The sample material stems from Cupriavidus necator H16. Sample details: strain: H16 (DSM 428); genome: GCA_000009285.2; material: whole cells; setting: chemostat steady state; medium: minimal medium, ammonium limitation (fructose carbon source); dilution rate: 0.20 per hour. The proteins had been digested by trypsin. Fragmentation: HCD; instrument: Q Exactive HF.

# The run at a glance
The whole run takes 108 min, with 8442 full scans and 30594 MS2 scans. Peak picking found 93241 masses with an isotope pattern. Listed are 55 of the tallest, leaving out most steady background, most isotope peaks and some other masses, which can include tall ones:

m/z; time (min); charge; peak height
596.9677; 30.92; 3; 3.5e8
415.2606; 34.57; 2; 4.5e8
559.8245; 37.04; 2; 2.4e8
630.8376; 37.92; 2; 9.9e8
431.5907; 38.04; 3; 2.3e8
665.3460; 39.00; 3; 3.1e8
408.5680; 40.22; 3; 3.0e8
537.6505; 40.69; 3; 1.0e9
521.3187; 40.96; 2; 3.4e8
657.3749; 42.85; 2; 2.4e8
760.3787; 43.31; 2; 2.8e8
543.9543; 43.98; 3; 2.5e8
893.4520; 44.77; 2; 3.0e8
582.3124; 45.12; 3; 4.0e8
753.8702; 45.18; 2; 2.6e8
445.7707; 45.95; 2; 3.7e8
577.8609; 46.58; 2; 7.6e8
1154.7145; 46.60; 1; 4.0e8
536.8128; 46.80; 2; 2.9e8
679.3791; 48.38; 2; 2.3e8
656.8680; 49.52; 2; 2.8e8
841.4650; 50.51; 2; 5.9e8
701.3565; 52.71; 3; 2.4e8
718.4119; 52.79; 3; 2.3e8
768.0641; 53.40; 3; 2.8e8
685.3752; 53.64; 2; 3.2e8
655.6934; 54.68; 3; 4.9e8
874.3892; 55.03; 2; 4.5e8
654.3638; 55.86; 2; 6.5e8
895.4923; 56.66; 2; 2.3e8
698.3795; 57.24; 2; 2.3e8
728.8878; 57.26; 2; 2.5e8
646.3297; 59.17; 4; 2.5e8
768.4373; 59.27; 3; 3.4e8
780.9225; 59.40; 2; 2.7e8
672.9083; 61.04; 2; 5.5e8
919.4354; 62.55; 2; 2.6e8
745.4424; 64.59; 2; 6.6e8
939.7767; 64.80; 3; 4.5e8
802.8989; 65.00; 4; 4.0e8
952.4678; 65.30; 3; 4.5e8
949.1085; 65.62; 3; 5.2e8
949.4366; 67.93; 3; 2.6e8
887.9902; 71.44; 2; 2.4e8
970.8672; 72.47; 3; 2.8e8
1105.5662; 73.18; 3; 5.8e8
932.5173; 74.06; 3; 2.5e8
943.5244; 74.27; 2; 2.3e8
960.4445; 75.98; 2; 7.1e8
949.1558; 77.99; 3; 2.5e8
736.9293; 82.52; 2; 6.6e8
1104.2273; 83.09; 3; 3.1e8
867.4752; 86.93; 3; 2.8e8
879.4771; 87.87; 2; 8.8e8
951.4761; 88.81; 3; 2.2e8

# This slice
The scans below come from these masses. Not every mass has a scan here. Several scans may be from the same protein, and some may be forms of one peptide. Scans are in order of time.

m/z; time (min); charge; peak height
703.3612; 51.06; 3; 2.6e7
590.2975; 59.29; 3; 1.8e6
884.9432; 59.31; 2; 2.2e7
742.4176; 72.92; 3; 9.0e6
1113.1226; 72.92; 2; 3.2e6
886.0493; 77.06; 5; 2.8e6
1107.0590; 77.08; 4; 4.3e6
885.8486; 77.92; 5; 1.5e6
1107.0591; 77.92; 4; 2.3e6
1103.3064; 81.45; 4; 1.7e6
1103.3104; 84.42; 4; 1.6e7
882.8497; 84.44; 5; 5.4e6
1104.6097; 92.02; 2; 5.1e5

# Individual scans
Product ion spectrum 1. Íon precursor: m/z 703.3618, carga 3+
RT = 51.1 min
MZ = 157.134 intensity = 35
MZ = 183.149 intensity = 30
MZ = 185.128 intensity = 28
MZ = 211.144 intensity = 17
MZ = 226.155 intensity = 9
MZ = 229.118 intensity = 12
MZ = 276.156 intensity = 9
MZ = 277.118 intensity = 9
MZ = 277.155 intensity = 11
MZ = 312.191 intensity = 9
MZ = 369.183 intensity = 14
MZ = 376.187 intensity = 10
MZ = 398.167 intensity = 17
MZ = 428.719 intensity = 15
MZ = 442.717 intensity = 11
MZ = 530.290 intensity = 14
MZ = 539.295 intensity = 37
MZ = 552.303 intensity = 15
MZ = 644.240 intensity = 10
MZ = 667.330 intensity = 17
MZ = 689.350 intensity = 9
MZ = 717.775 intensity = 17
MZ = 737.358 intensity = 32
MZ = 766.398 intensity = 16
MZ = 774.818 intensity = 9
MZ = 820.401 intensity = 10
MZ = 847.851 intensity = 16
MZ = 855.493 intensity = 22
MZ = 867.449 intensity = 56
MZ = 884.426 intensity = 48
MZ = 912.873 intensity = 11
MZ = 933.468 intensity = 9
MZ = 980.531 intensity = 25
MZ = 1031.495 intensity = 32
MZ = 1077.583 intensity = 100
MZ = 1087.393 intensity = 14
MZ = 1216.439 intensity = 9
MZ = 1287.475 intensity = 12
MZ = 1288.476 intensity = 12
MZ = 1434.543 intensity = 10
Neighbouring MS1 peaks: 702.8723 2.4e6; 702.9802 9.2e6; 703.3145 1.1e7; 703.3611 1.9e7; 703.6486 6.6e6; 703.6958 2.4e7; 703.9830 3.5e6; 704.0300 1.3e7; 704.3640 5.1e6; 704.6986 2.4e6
Putative IDs:
#1 NPKPGQDFFPLTVDYIEK (prob. 99%)
Source protein: Polyribonucleotide nucleotidyltransferase (pnp, Q0KCT4)
Ions assigned:
  183.149 internal PL-CO
  211.144 internal PL
  226.155 internal PK
  276.156 y_2
  277.155 internal YI
  312.191 internal PLT
  369.183 b_7++
  398.167 internal PGQD
  442.717 b_8++
  530.290 y_9-H2O++
  539.295 y_9++
  552.303 y_4
  667.330 y_5
  689.350 internal PLTVDY
  737.358 b_7
  766.398 y_6
  867.449 y_7
  884.426 b_8
  980.531 y_8
  1031.495 b_9
  1077.583 y_9

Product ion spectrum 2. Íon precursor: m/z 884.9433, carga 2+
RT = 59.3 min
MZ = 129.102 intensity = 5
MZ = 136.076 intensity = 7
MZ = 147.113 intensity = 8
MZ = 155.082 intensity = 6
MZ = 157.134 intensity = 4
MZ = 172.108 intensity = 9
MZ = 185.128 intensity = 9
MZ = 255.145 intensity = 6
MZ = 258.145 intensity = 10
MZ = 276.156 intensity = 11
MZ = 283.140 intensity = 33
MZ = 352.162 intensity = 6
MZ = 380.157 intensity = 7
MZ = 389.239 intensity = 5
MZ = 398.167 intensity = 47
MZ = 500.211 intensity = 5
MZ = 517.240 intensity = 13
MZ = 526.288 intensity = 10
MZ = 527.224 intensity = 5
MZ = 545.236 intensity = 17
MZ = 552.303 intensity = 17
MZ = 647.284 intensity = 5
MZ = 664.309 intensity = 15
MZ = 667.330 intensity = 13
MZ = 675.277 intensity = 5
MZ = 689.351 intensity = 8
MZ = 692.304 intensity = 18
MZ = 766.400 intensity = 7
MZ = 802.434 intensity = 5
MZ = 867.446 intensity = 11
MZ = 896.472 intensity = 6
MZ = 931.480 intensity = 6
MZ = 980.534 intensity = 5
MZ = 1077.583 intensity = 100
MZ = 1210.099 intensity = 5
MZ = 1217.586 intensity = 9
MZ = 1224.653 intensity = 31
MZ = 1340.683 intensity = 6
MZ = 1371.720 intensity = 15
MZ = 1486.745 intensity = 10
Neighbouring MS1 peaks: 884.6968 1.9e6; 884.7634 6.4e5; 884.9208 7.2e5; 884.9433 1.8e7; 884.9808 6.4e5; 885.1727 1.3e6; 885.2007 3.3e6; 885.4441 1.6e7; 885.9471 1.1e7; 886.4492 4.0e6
Compared with scan 1, this peptide measures about 339.19 Da lighter. Recurring here: that scan's y_2, y_4, y_5, y_6, y_7, y_8 and y_9. Shifted by that mass: that scan's b_7 to 398.167 (b_4 here), b_8 to 545.236 (b_5 here), b_9 to 692.304 (b_6 here).
Putative IDs:
#1 PGQDFFPLTVDYIEK (prob. 99%)
Source protein: Polyribonucleotide nucleotidyltransferase (pnp, Q0KCT4)
Ions assigned:
  129.102 y_1-H2O
  136.076 imm. Y
  147.113 y_1
  155.082 b_2
  255.145 a_3
  258.145 y_2-H2O
  276.156 y_2
  283.140 b_3
  380.157 b_4-H2O
  389.239 y_3
  398.167 b_4
  517.240 a_5
  526.288 internal PLTVD
  527.224 b_5-H2O
  545.236 b_5
  552.303 y_4
  664.309 a_6
  667.330 y_5
  675.277 b_6-NH3
  689.351 internal PLTVDY
  692.304 b_6
  766.400 y_6
  867.446 y_7
  980.534 y_8
  1077.583 y_9
  1217.586 b_11
  1224.653 y_10
  1371.720 y_11
  1486.745 y_12

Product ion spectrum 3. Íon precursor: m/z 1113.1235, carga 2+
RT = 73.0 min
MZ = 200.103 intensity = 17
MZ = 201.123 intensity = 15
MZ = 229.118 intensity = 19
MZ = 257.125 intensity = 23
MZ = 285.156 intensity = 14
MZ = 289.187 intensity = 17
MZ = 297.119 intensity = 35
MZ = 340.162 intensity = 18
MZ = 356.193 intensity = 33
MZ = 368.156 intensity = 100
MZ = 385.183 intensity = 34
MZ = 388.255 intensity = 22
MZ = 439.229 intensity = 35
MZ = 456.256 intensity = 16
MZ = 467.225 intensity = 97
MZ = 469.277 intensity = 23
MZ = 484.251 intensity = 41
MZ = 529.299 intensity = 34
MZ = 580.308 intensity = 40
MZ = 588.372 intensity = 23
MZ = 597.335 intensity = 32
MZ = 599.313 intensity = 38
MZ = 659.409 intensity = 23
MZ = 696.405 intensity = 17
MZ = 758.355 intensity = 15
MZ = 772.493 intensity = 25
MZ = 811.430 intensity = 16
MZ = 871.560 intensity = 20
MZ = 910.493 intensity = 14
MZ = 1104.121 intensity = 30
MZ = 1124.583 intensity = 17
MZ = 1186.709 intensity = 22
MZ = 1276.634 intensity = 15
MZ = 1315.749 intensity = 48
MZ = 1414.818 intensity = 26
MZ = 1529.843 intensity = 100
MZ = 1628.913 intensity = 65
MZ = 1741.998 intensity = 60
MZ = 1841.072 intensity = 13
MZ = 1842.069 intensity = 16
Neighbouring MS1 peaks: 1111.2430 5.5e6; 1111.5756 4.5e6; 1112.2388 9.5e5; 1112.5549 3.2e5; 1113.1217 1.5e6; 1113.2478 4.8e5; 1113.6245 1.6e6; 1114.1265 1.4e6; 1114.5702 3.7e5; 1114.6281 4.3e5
Putative IDs:
#1 QAGGAVLVDVEDTVVLATVVAAK (prob. 99%)
Source protein: Polyribonucleotide nucleotidyltransferase (pnp, Q0KCT4)
Ions assigned:
  200.103 b_2
  201.123 y_2-NH3
  229.118 internal VE
  257.125 b_3
  285.156 internal GGAV
  289.187 y_3
  297.119 b_4-NH3
  368.156 b_5-NH3
  385.183 b_5
  388.255 y_4
  456.256 a_6
  467.225 b_6-NH3
  484.251 b_6
  580.308 b_7-NH3
  588.372 y_6
  597.335 b_7
  659.409 y_7
  696.405 b_8
  772.493 y_8
  811.430 b_9
  871.560 y_9
  910.493 b_10
  1104.121 parent-H2O++
  1186.709 y_12
  1315.749 y_13
  1414.818 y_14
  1529.843 y_15
  1628.913 y_16
  1741.998 y_17
  1841.072 y_18
  1842.069 y_18 iso1

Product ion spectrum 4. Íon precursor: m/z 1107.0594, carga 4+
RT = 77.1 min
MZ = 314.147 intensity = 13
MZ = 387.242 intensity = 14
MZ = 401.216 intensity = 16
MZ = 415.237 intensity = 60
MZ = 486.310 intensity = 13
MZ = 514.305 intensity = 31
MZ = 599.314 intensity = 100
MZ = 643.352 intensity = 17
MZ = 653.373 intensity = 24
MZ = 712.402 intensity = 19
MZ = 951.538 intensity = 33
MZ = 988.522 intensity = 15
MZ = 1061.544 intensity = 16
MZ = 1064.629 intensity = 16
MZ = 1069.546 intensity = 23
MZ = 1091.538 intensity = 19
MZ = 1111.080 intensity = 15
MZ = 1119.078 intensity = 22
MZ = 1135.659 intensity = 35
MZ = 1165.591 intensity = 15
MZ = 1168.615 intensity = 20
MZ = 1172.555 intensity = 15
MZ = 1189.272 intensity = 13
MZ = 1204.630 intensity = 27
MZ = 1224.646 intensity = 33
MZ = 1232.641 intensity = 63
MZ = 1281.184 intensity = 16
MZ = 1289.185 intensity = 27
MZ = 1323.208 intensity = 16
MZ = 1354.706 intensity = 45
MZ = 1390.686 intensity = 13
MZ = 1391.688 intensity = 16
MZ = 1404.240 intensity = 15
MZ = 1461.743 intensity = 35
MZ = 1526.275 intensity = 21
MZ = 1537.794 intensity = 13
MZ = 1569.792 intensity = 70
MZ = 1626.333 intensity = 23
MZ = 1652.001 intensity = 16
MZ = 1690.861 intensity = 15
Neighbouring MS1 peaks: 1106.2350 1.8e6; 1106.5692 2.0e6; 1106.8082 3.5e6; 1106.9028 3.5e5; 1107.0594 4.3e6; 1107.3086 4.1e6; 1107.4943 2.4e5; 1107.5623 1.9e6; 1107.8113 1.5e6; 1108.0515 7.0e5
Putative IDs:
#1 AVLMVESEANQLSEDVMLGAVVYGHEQM[+15.9949]QIAINAIHELVR via the M+2 peak (prob. 90%)
Source protein: Polyribonucleotide nucleotidyltransferase (pnp, Q0KCT4)
Ions assigned:
  314.147 internal ANQ
  387.242 a_4
  415.237 b_4
  486.310 a_5
  514.305 b_5
  643.352 b_6
  653.373 y_5
  951.538 y_8
  1064.629 y_9
  1069.546 y_18++
  1119.078 y_19++
  1135.659 y_10
  1168.615 y_20++
  1172.555 b_11
  1232.641 y_22++
  1289.185 y_23++
  1354.706 y_24++
  1404.240 y_25++
  1461.743 y_26++
  1526.275 y_27++
  1537.794 y_28-CH4SO++
  1569.792 y_28++
  1626.333 y_29++

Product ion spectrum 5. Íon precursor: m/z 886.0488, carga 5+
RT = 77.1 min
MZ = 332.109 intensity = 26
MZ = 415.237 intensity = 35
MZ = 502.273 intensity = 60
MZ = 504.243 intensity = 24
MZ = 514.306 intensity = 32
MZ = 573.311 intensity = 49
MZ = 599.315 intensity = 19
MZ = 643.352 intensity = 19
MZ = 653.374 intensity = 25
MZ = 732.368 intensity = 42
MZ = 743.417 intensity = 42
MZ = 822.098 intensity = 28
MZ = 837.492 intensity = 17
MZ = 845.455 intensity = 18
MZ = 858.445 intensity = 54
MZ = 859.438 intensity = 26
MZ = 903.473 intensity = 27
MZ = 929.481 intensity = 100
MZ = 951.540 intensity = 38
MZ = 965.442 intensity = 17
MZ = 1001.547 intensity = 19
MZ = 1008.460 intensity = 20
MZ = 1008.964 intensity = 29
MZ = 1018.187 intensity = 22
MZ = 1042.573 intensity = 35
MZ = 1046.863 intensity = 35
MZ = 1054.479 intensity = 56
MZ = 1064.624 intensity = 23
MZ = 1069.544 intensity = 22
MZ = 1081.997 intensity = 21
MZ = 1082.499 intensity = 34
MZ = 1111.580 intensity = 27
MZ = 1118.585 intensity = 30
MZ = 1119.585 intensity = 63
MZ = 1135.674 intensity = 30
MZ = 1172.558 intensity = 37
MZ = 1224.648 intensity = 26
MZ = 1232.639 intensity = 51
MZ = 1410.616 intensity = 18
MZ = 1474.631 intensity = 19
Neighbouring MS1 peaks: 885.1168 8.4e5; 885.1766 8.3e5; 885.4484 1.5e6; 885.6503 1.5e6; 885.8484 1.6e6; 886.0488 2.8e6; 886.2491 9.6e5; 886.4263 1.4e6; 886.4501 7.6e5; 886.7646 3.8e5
Putative IDs:
#1 AVLMVESEANQLSEDVMLGAVVYGHEQM[+15.9949]QIAINAIHELVR via the M+3 peak (prob. 85%)
Source protein: Polyribonucleotide nucleotidyltransferase (pnp, Q0KCT4)
Ions assigned:
  332.109 internal SED
  415.237 b_4
  514.306 b_5
  643.352 b_6
  653.374 y_5
  822.098 y_22+++
  837.492 y_7
  903.473 y_24+++
  951.540 y_8
  1046.863 y_28+++
  1064.624 y_9
  1069.544 y_18++
  1172.558 b_11
  1232.639 y_22++

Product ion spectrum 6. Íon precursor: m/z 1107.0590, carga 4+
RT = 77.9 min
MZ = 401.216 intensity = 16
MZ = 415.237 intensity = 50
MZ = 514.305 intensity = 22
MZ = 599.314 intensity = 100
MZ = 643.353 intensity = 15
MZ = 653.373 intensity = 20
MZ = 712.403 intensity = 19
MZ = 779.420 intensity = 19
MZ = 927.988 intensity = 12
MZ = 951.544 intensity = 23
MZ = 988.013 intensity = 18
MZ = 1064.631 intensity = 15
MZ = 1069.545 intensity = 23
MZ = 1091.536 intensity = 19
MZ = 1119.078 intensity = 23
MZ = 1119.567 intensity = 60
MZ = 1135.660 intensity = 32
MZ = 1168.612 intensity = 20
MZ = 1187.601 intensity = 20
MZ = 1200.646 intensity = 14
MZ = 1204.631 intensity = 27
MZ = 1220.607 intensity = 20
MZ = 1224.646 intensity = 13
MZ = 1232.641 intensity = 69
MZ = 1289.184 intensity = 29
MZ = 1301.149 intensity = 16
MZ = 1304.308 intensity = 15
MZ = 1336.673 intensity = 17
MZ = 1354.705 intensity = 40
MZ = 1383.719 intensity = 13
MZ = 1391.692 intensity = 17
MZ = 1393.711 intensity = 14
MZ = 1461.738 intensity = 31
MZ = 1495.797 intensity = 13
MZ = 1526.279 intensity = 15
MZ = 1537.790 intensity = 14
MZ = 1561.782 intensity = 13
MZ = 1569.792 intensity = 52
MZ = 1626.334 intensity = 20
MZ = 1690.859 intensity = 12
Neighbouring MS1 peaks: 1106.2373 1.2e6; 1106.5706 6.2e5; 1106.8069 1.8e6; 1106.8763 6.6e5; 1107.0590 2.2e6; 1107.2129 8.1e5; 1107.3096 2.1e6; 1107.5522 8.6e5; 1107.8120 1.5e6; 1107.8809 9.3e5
Putative IDs:
#1 AVLMVESEANQLSEDVMLGAVVYGHEQM[+15.9949]QIAINAIHELVR via the M+2 peak (prob. 90%)
Source protein: Polyribonucleotide nucleotidyltransferase (pnp, Q0KCT4)
Ions assigned:
  415.237 b_4
  514.305 b_5
  643.353 b_6
  653.373 y_5
  951.544 y_8
  988.013 y_17++
  1064.631 y_9
  1069.545 y_18++
  1119.078 y_19++
  1135.660 y_10
  1168.612 y_20++
  1200.646 y_22-CH4SO++
  1232.641 y_22++
  1289.184 y_23++
  1354.705 y_24++
  1526.279 y_27++
  1537.790 y_28-CH4SO++
  1569.792 y_28++
  1626.334 y_29++

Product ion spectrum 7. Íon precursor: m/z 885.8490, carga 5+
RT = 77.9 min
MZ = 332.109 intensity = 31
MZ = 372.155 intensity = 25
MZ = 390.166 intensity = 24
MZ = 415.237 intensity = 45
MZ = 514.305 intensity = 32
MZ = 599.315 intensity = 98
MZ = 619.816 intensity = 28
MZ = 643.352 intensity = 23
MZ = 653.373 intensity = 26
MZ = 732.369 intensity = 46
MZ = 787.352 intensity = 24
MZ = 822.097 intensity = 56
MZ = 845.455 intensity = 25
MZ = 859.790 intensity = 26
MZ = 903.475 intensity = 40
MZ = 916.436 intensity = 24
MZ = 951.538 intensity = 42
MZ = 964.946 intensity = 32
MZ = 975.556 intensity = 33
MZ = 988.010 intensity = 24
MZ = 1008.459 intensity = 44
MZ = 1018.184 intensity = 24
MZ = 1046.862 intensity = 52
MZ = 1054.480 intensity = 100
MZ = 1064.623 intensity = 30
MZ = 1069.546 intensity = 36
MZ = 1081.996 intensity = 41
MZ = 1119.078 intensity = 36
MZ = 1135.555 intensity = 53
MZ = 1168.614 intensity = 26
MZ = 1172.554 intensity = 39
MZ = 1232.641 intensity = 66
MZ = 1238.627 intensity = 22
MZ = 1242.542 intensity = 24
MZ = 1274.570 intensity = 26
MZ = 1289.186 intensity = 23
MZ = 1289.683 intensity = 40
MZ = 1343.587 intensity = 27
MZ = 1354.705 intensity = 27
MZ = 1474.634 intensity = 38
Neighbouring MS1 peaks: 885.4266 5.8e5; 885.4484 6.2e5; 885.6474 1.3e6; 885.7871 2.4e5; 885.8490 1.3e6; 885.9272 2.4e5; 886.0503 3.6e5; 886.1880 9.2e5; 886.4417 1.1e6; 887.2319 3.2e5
Putative IDs:
#1 AVLMVESEANQLSEDVMLGAVVYGHEQM[+15.9949]QIAINAIHELVR via the M+2 peak (prob. 90%)
Source protein: Polyribonucleotide nucleotidyltransferase (pnp, Q0KCT4)
Ions assigned:
  332.109 internal SED
  415.237 b_4
  514.305 b_5
  643.352 b_6
  653.373 y_5
  822.097 y_22+++
  859.790 y_23+++
  903.475 y_24+++
  951.538 y_8
  988.010 y_17++
  1046.862 y_28+++
  1064.623 y_9
  1069.546 y_18++
  1119.078 y_19++
  1168.614 y_20++
  1172.554 b_11
  1232.641 y_22++
  1289.186 y_23++
  1289.683 y_23++ iso1
  1354.705 y_24++

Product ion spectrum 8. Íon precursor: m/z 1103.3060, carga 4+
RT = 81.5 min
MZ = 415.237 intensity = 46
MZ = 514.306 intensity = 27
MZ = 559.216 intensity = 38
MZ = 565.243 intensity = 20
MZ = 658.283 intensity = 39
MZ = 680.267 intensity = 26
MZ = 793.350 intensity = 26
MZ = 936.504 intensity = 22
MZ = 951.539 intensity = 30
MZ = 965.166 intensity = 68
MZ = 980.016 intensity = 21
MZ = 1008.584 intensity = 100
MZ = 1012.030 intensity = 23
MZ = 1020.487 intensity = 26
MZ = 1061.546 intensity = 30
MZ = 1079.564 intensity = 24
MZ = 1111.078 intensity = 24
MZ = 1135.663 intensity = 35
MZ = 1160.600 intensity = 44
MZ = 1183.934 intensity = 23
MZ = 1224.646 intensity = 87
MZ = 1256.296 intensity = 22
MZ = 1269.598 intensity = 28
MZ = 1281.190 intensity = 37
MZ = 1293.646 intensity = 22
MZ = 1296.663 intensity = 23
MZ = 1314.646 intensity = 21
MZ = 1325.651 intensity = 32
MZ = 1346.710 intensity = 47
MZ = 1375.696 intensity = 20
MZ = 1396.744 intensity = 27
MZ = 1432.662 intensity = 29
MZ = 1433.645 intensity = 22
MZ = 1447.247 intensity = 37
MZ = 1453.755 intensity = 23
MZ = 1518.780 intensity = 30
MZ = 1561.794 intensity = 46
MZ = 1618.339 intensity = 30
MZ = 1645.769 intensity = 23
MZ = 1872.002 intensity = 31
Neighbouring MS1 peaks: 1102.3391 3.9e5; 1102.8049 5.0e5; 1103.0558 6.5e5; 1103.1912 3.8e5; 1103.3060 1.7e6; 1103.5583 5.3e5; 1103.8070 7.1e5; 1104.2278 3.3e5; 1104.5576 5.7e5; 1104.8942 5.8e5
Putative IDs:
#1 AVLMVESEAN[+0.9840]QLSEDVMLGAVVYGHEQMQIAINAIHELVR via the M+2 peak (prob. 75%)
#2 AVLMVESEANQ[+0.9840]LSEDVMLGAVVYGHEQMQIAINAIHELVR via the M+2 peak (prob. 10%)
Source protein: Polyribonucleotide nucleotidyltransferase (pnp, Q0KCT4)
Ions assigned under the best match:
  415.237 b_4
  514.306 b_5
  951.539 y_8
  980.016 y_17++
  1061.546 y_18++
  1111.078 y_19++
  1135.663 y_10
  1183.934 y_32+++
  1224.646 y_22++
  1269.598 b_12-NH3
  1281.190 y_23++
  1346.710 y_24++
  1453.755 y_26++
  1561.794 y_28++
  1618.339 y_29++

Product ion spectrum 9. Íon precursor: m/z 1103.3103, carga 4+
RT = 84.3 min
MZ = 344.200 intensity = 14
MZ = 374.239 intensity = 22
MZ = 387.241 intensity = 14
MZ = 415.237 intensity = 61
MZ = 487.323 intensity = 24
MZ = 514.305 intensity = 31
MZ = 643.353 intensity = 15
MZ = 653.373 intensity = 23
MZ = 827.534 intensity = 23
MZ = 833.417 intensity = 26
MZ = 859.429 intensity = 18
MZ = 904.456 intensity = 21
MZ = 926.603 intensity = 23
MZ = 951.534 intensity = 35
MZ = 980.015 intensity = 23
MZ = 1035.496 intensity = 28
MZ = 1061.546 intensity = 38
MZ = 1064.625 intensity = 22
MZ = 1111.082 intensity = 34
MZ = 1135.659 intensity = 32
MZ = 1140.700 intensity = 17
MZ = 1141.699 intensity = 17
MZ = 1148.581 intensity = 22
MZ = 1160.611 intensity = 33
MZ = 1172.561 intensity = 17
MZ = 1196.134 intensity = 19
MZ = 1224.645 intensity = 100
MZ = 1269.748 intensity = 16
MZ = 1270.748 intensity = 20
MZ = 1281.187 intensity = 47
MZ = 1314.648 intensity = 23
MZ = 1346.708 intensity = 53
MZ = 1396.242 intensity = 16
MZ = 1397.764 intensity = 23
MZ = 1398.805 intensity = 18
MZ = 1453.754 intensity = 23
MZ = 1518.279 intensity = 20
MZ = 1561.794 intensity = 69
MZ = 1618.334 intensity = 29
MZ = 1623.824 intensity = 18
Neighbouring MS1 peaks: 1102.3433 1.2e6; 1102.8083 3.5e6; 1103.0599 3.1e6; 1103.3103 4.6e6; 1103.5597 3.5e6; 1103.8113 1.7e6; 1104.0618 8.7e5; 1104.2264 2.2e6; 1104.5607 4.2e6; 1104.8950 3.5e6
Putative IDs:
#1 AVLMVESEANQLSEDVMLGAVVYGHEQMQIAINAIHELVR via the M+3 peak (prob. 98%)
Source protein: Polyribonucleotide nucleotidyltransferase (pnp, Q0KCT4)
Ions assigned:
  344.200 internal VLM
  387.241 a_4
  415.237 b_4
  514.305 b_5
  643.353 b_6
  653.373 y_5
  859.429 b_8
  951.534 y_8
  980.015 y_17++
  1061.546 y_18++
  1064.625 y_9
  1111.082 y_19++
  1135.659 y_10
  1160.611 y_20++
  1172.561 b_11
  1196.134 y_21++
  1224.645 y_22++
  1281.187 y_23++
  1346.708 y_24++
  1396.242 y_25++
  1453.754 y_26++
  1518.279 y_27++
  1561.794 y_28++
  1618.334 y_29++

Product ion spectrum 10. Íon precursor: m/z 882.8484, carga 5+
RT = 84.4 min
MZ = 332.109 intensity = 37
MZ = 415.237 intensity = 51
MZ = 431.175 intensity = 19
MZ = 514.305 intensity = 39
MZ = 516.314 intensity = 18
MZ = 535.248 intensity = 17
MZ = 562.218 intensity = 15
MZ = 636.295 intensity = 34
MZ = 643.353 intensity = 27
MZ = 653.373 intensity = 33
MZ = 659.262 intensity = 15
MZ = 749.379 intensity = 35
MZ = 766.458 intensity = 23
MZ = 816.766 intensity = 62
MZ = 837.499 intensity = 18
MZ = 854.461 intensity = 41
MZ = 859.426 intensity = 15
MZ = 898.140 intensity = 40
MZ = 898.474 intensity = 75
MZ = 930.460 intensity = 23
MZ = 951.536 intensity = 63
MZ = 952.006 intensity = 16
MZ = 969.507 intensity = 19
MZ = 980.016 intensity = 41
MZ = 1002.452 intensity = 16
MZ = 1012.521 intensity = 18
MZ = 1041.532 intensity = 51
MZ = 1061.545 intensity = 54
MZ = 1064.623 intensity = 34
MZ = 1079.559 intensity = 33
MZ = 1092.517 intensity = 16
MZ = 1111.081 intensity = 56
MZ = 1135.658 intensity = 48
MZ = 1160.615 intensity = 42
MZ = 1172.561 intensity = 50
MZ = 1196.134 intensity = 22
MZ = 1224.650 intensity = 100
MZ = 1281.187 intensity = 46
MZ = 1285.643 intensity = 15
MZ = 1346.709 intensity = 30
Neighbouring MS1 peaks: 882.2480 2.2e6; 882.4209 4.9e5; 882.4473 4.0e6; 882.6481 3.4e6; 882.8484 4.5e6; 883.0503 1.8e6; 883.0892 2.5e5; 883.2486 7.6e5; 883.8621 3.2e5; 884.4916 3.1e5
Putative IDs:
#1 AVLMVESEANQLSEDVMLGAVVYGHEQMQIAINAIHELVR via the M+3 peak (prob. 98%)
Source protein: Polyribonucleotide nucleotidyltransferase (pnp, Q0KCT4)
Ions assigned:
  332.109 internal SED
  415.237 b_4
  431.175 internal SEDV
  514.305 b_5
  516.314 y_4
  643.353 b_6
  653.373 y_5
  766.458 y_6
  816.766 y_22+++
  837.499 y_7
  854.461 y_23+++
  859.426 b_8
  898.140 y_24+++
  898.474 y_24+++ iso1
  930.460 b_9
  951.536 y_8
  969.507 y_26+++
  980.016 y_17++
  1012.521 y_27+++
  1041.532 y_28+++
  1061.545 y_18++
  1064.623 y_9
  1111.081 y_19++
  1135.658 y_10
  1160.615 y_20++
  1172.561 b_11
  1196.134 y_21++
  1224.650 y_22++
  1281.187 y_23++
  1285.643 b_12
  1346.709 y_24++

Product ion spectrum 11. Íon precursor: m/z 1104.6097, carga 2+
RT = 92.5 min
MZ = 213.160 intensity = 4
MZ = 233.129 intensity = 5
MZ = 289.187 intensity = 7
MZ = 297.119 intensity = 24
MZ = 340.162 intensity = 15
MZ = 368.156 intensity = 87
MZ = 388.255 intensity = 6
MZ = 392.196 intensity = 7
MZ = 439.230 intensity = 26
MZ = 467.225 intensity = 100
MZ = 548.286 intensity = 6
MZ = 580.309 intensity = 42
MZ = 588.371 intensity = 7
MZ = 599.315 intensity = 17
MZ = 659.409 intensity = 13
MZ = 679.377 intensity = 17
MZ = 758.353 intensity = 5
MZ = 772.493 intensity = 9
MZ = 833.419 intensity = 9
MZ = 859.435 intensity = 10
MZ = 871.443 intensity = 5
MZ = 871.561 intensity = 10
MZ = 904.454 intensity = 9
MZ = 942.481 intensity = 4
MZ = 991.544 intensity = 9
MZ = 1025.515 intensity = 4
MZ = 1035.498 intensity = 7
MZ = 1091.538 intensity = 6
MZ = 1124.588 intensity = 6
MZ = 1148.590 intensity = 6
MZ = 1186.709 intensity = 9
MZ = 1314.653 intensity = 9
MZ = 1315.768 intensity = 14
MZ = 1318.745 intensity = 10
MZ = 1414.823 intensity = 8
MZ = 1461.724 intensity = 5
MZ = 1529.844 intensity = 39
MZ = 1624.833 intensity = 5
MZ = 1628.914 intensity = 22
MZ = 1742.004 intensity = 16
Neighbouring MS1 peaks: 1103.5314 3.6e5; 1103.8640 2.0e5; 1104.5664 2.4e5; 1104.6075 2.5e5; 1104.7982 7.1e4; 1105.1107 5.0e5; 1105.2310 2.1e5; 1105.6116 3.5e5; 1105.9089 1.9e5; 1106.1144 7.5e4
Against scan 3, this peptide measures about 17.03 Da lighter. Shared peaks include that scan's y_7, y_8, y_9, y_12, y_14, y_15, y_16 and y_17. Shifted by that mass: that scan's b_5 to 368.156, b_6 to 467.225, b_7 to 580.309, b_8 to 679.377.
Putative IDs:
#1 [-17.0265]-QAGGAVLVDVEDTVVLATVVAAK (prob. 99%)
Source protein: Polyribonucleotide nucleotidyltransferase (pnp, Q0KCT4)
Ions assigned:
  213.160 internal VL
  289.187 y_3
  297.119 b_4
  340.162 a_5
  368.156 b_5
  388.255 y_4
  439.230 a_6
  467.225 b_6
  580.309 b_7
  588.371 y_6
  659.409 y_7
  679.377 b_8
  772.493 y_8
  871.561 y_9
  1186.709 y_12
  1414.823 y_14
  1529.844 y_15
  1628.914 y_16
  1742.004 y_17

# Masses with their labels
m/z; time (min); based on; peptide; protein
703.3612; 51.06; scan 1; NPKPGQDFFPLTVDYIEK; pnp
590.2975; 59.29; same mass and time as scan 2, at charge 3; PGQDFFPLTVDYIEK; pnp
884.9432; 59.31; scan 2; PGQDFFPLTVDYIEK; pnp
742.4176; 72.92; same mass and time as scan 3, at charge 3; QAGGAVLVDVEDTVVLATVVAAK; pnp
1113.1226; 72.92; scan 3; QAGGAVLVDVEDTVVLATVVAAK; pnp
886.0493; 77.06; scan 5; AVLMVESEANQLSEDVMLGAVVYGHEQM[+15.9949]QIAINAIHELVR via the M+3 peak; pnp
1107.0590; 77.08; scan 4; AVLMVESEANQLSEDVMLGAVVYGHEQM[+15.9949]QIAINAIHELVR via the M+2 peak; pnp
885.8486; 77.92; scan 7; AVLMVESEANQLSEDVMLGAVVYGHEQM[+15.9949]QIAINAIHELVR via the M+2 peak; pnp
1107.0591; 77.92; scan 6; AVLMVESEANQLSEDVMLGAVVYGHEQM[+15.9949]QIAINAIHELVR via the M+2 peak; pnp
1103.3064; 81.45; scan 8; AVLMVESEAN[+0.9840]QLSEDVMLGAVVYGHEQMQIAINAIHELVR via the M+2 peak (uncertain); pnp
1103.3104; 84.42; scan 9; AVLMVESEANQLSEDVMLGAVVYGHEQMQIAINAIHELVR via the M+3 peak; pnp
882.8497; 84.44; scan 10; AVLMVESEANQLSEDVMLGAVVYGHEQMQIAINAIHELVR via the M+3 peak; pnp
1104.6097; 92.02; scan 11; [-17.0265]-QAGGAVLVDVEDTVVLATVVAAK; pnp

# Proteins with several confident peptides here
- Scans 1, 2, 3, 4, 5, 6, 7, 8, 9, 10 and 11: 4 peptides of Polyribonucleotide nucleotidyltransferase (pnp, Q0KCT4). These scans cover residues 28-68 and 187-226 of its 723 residues.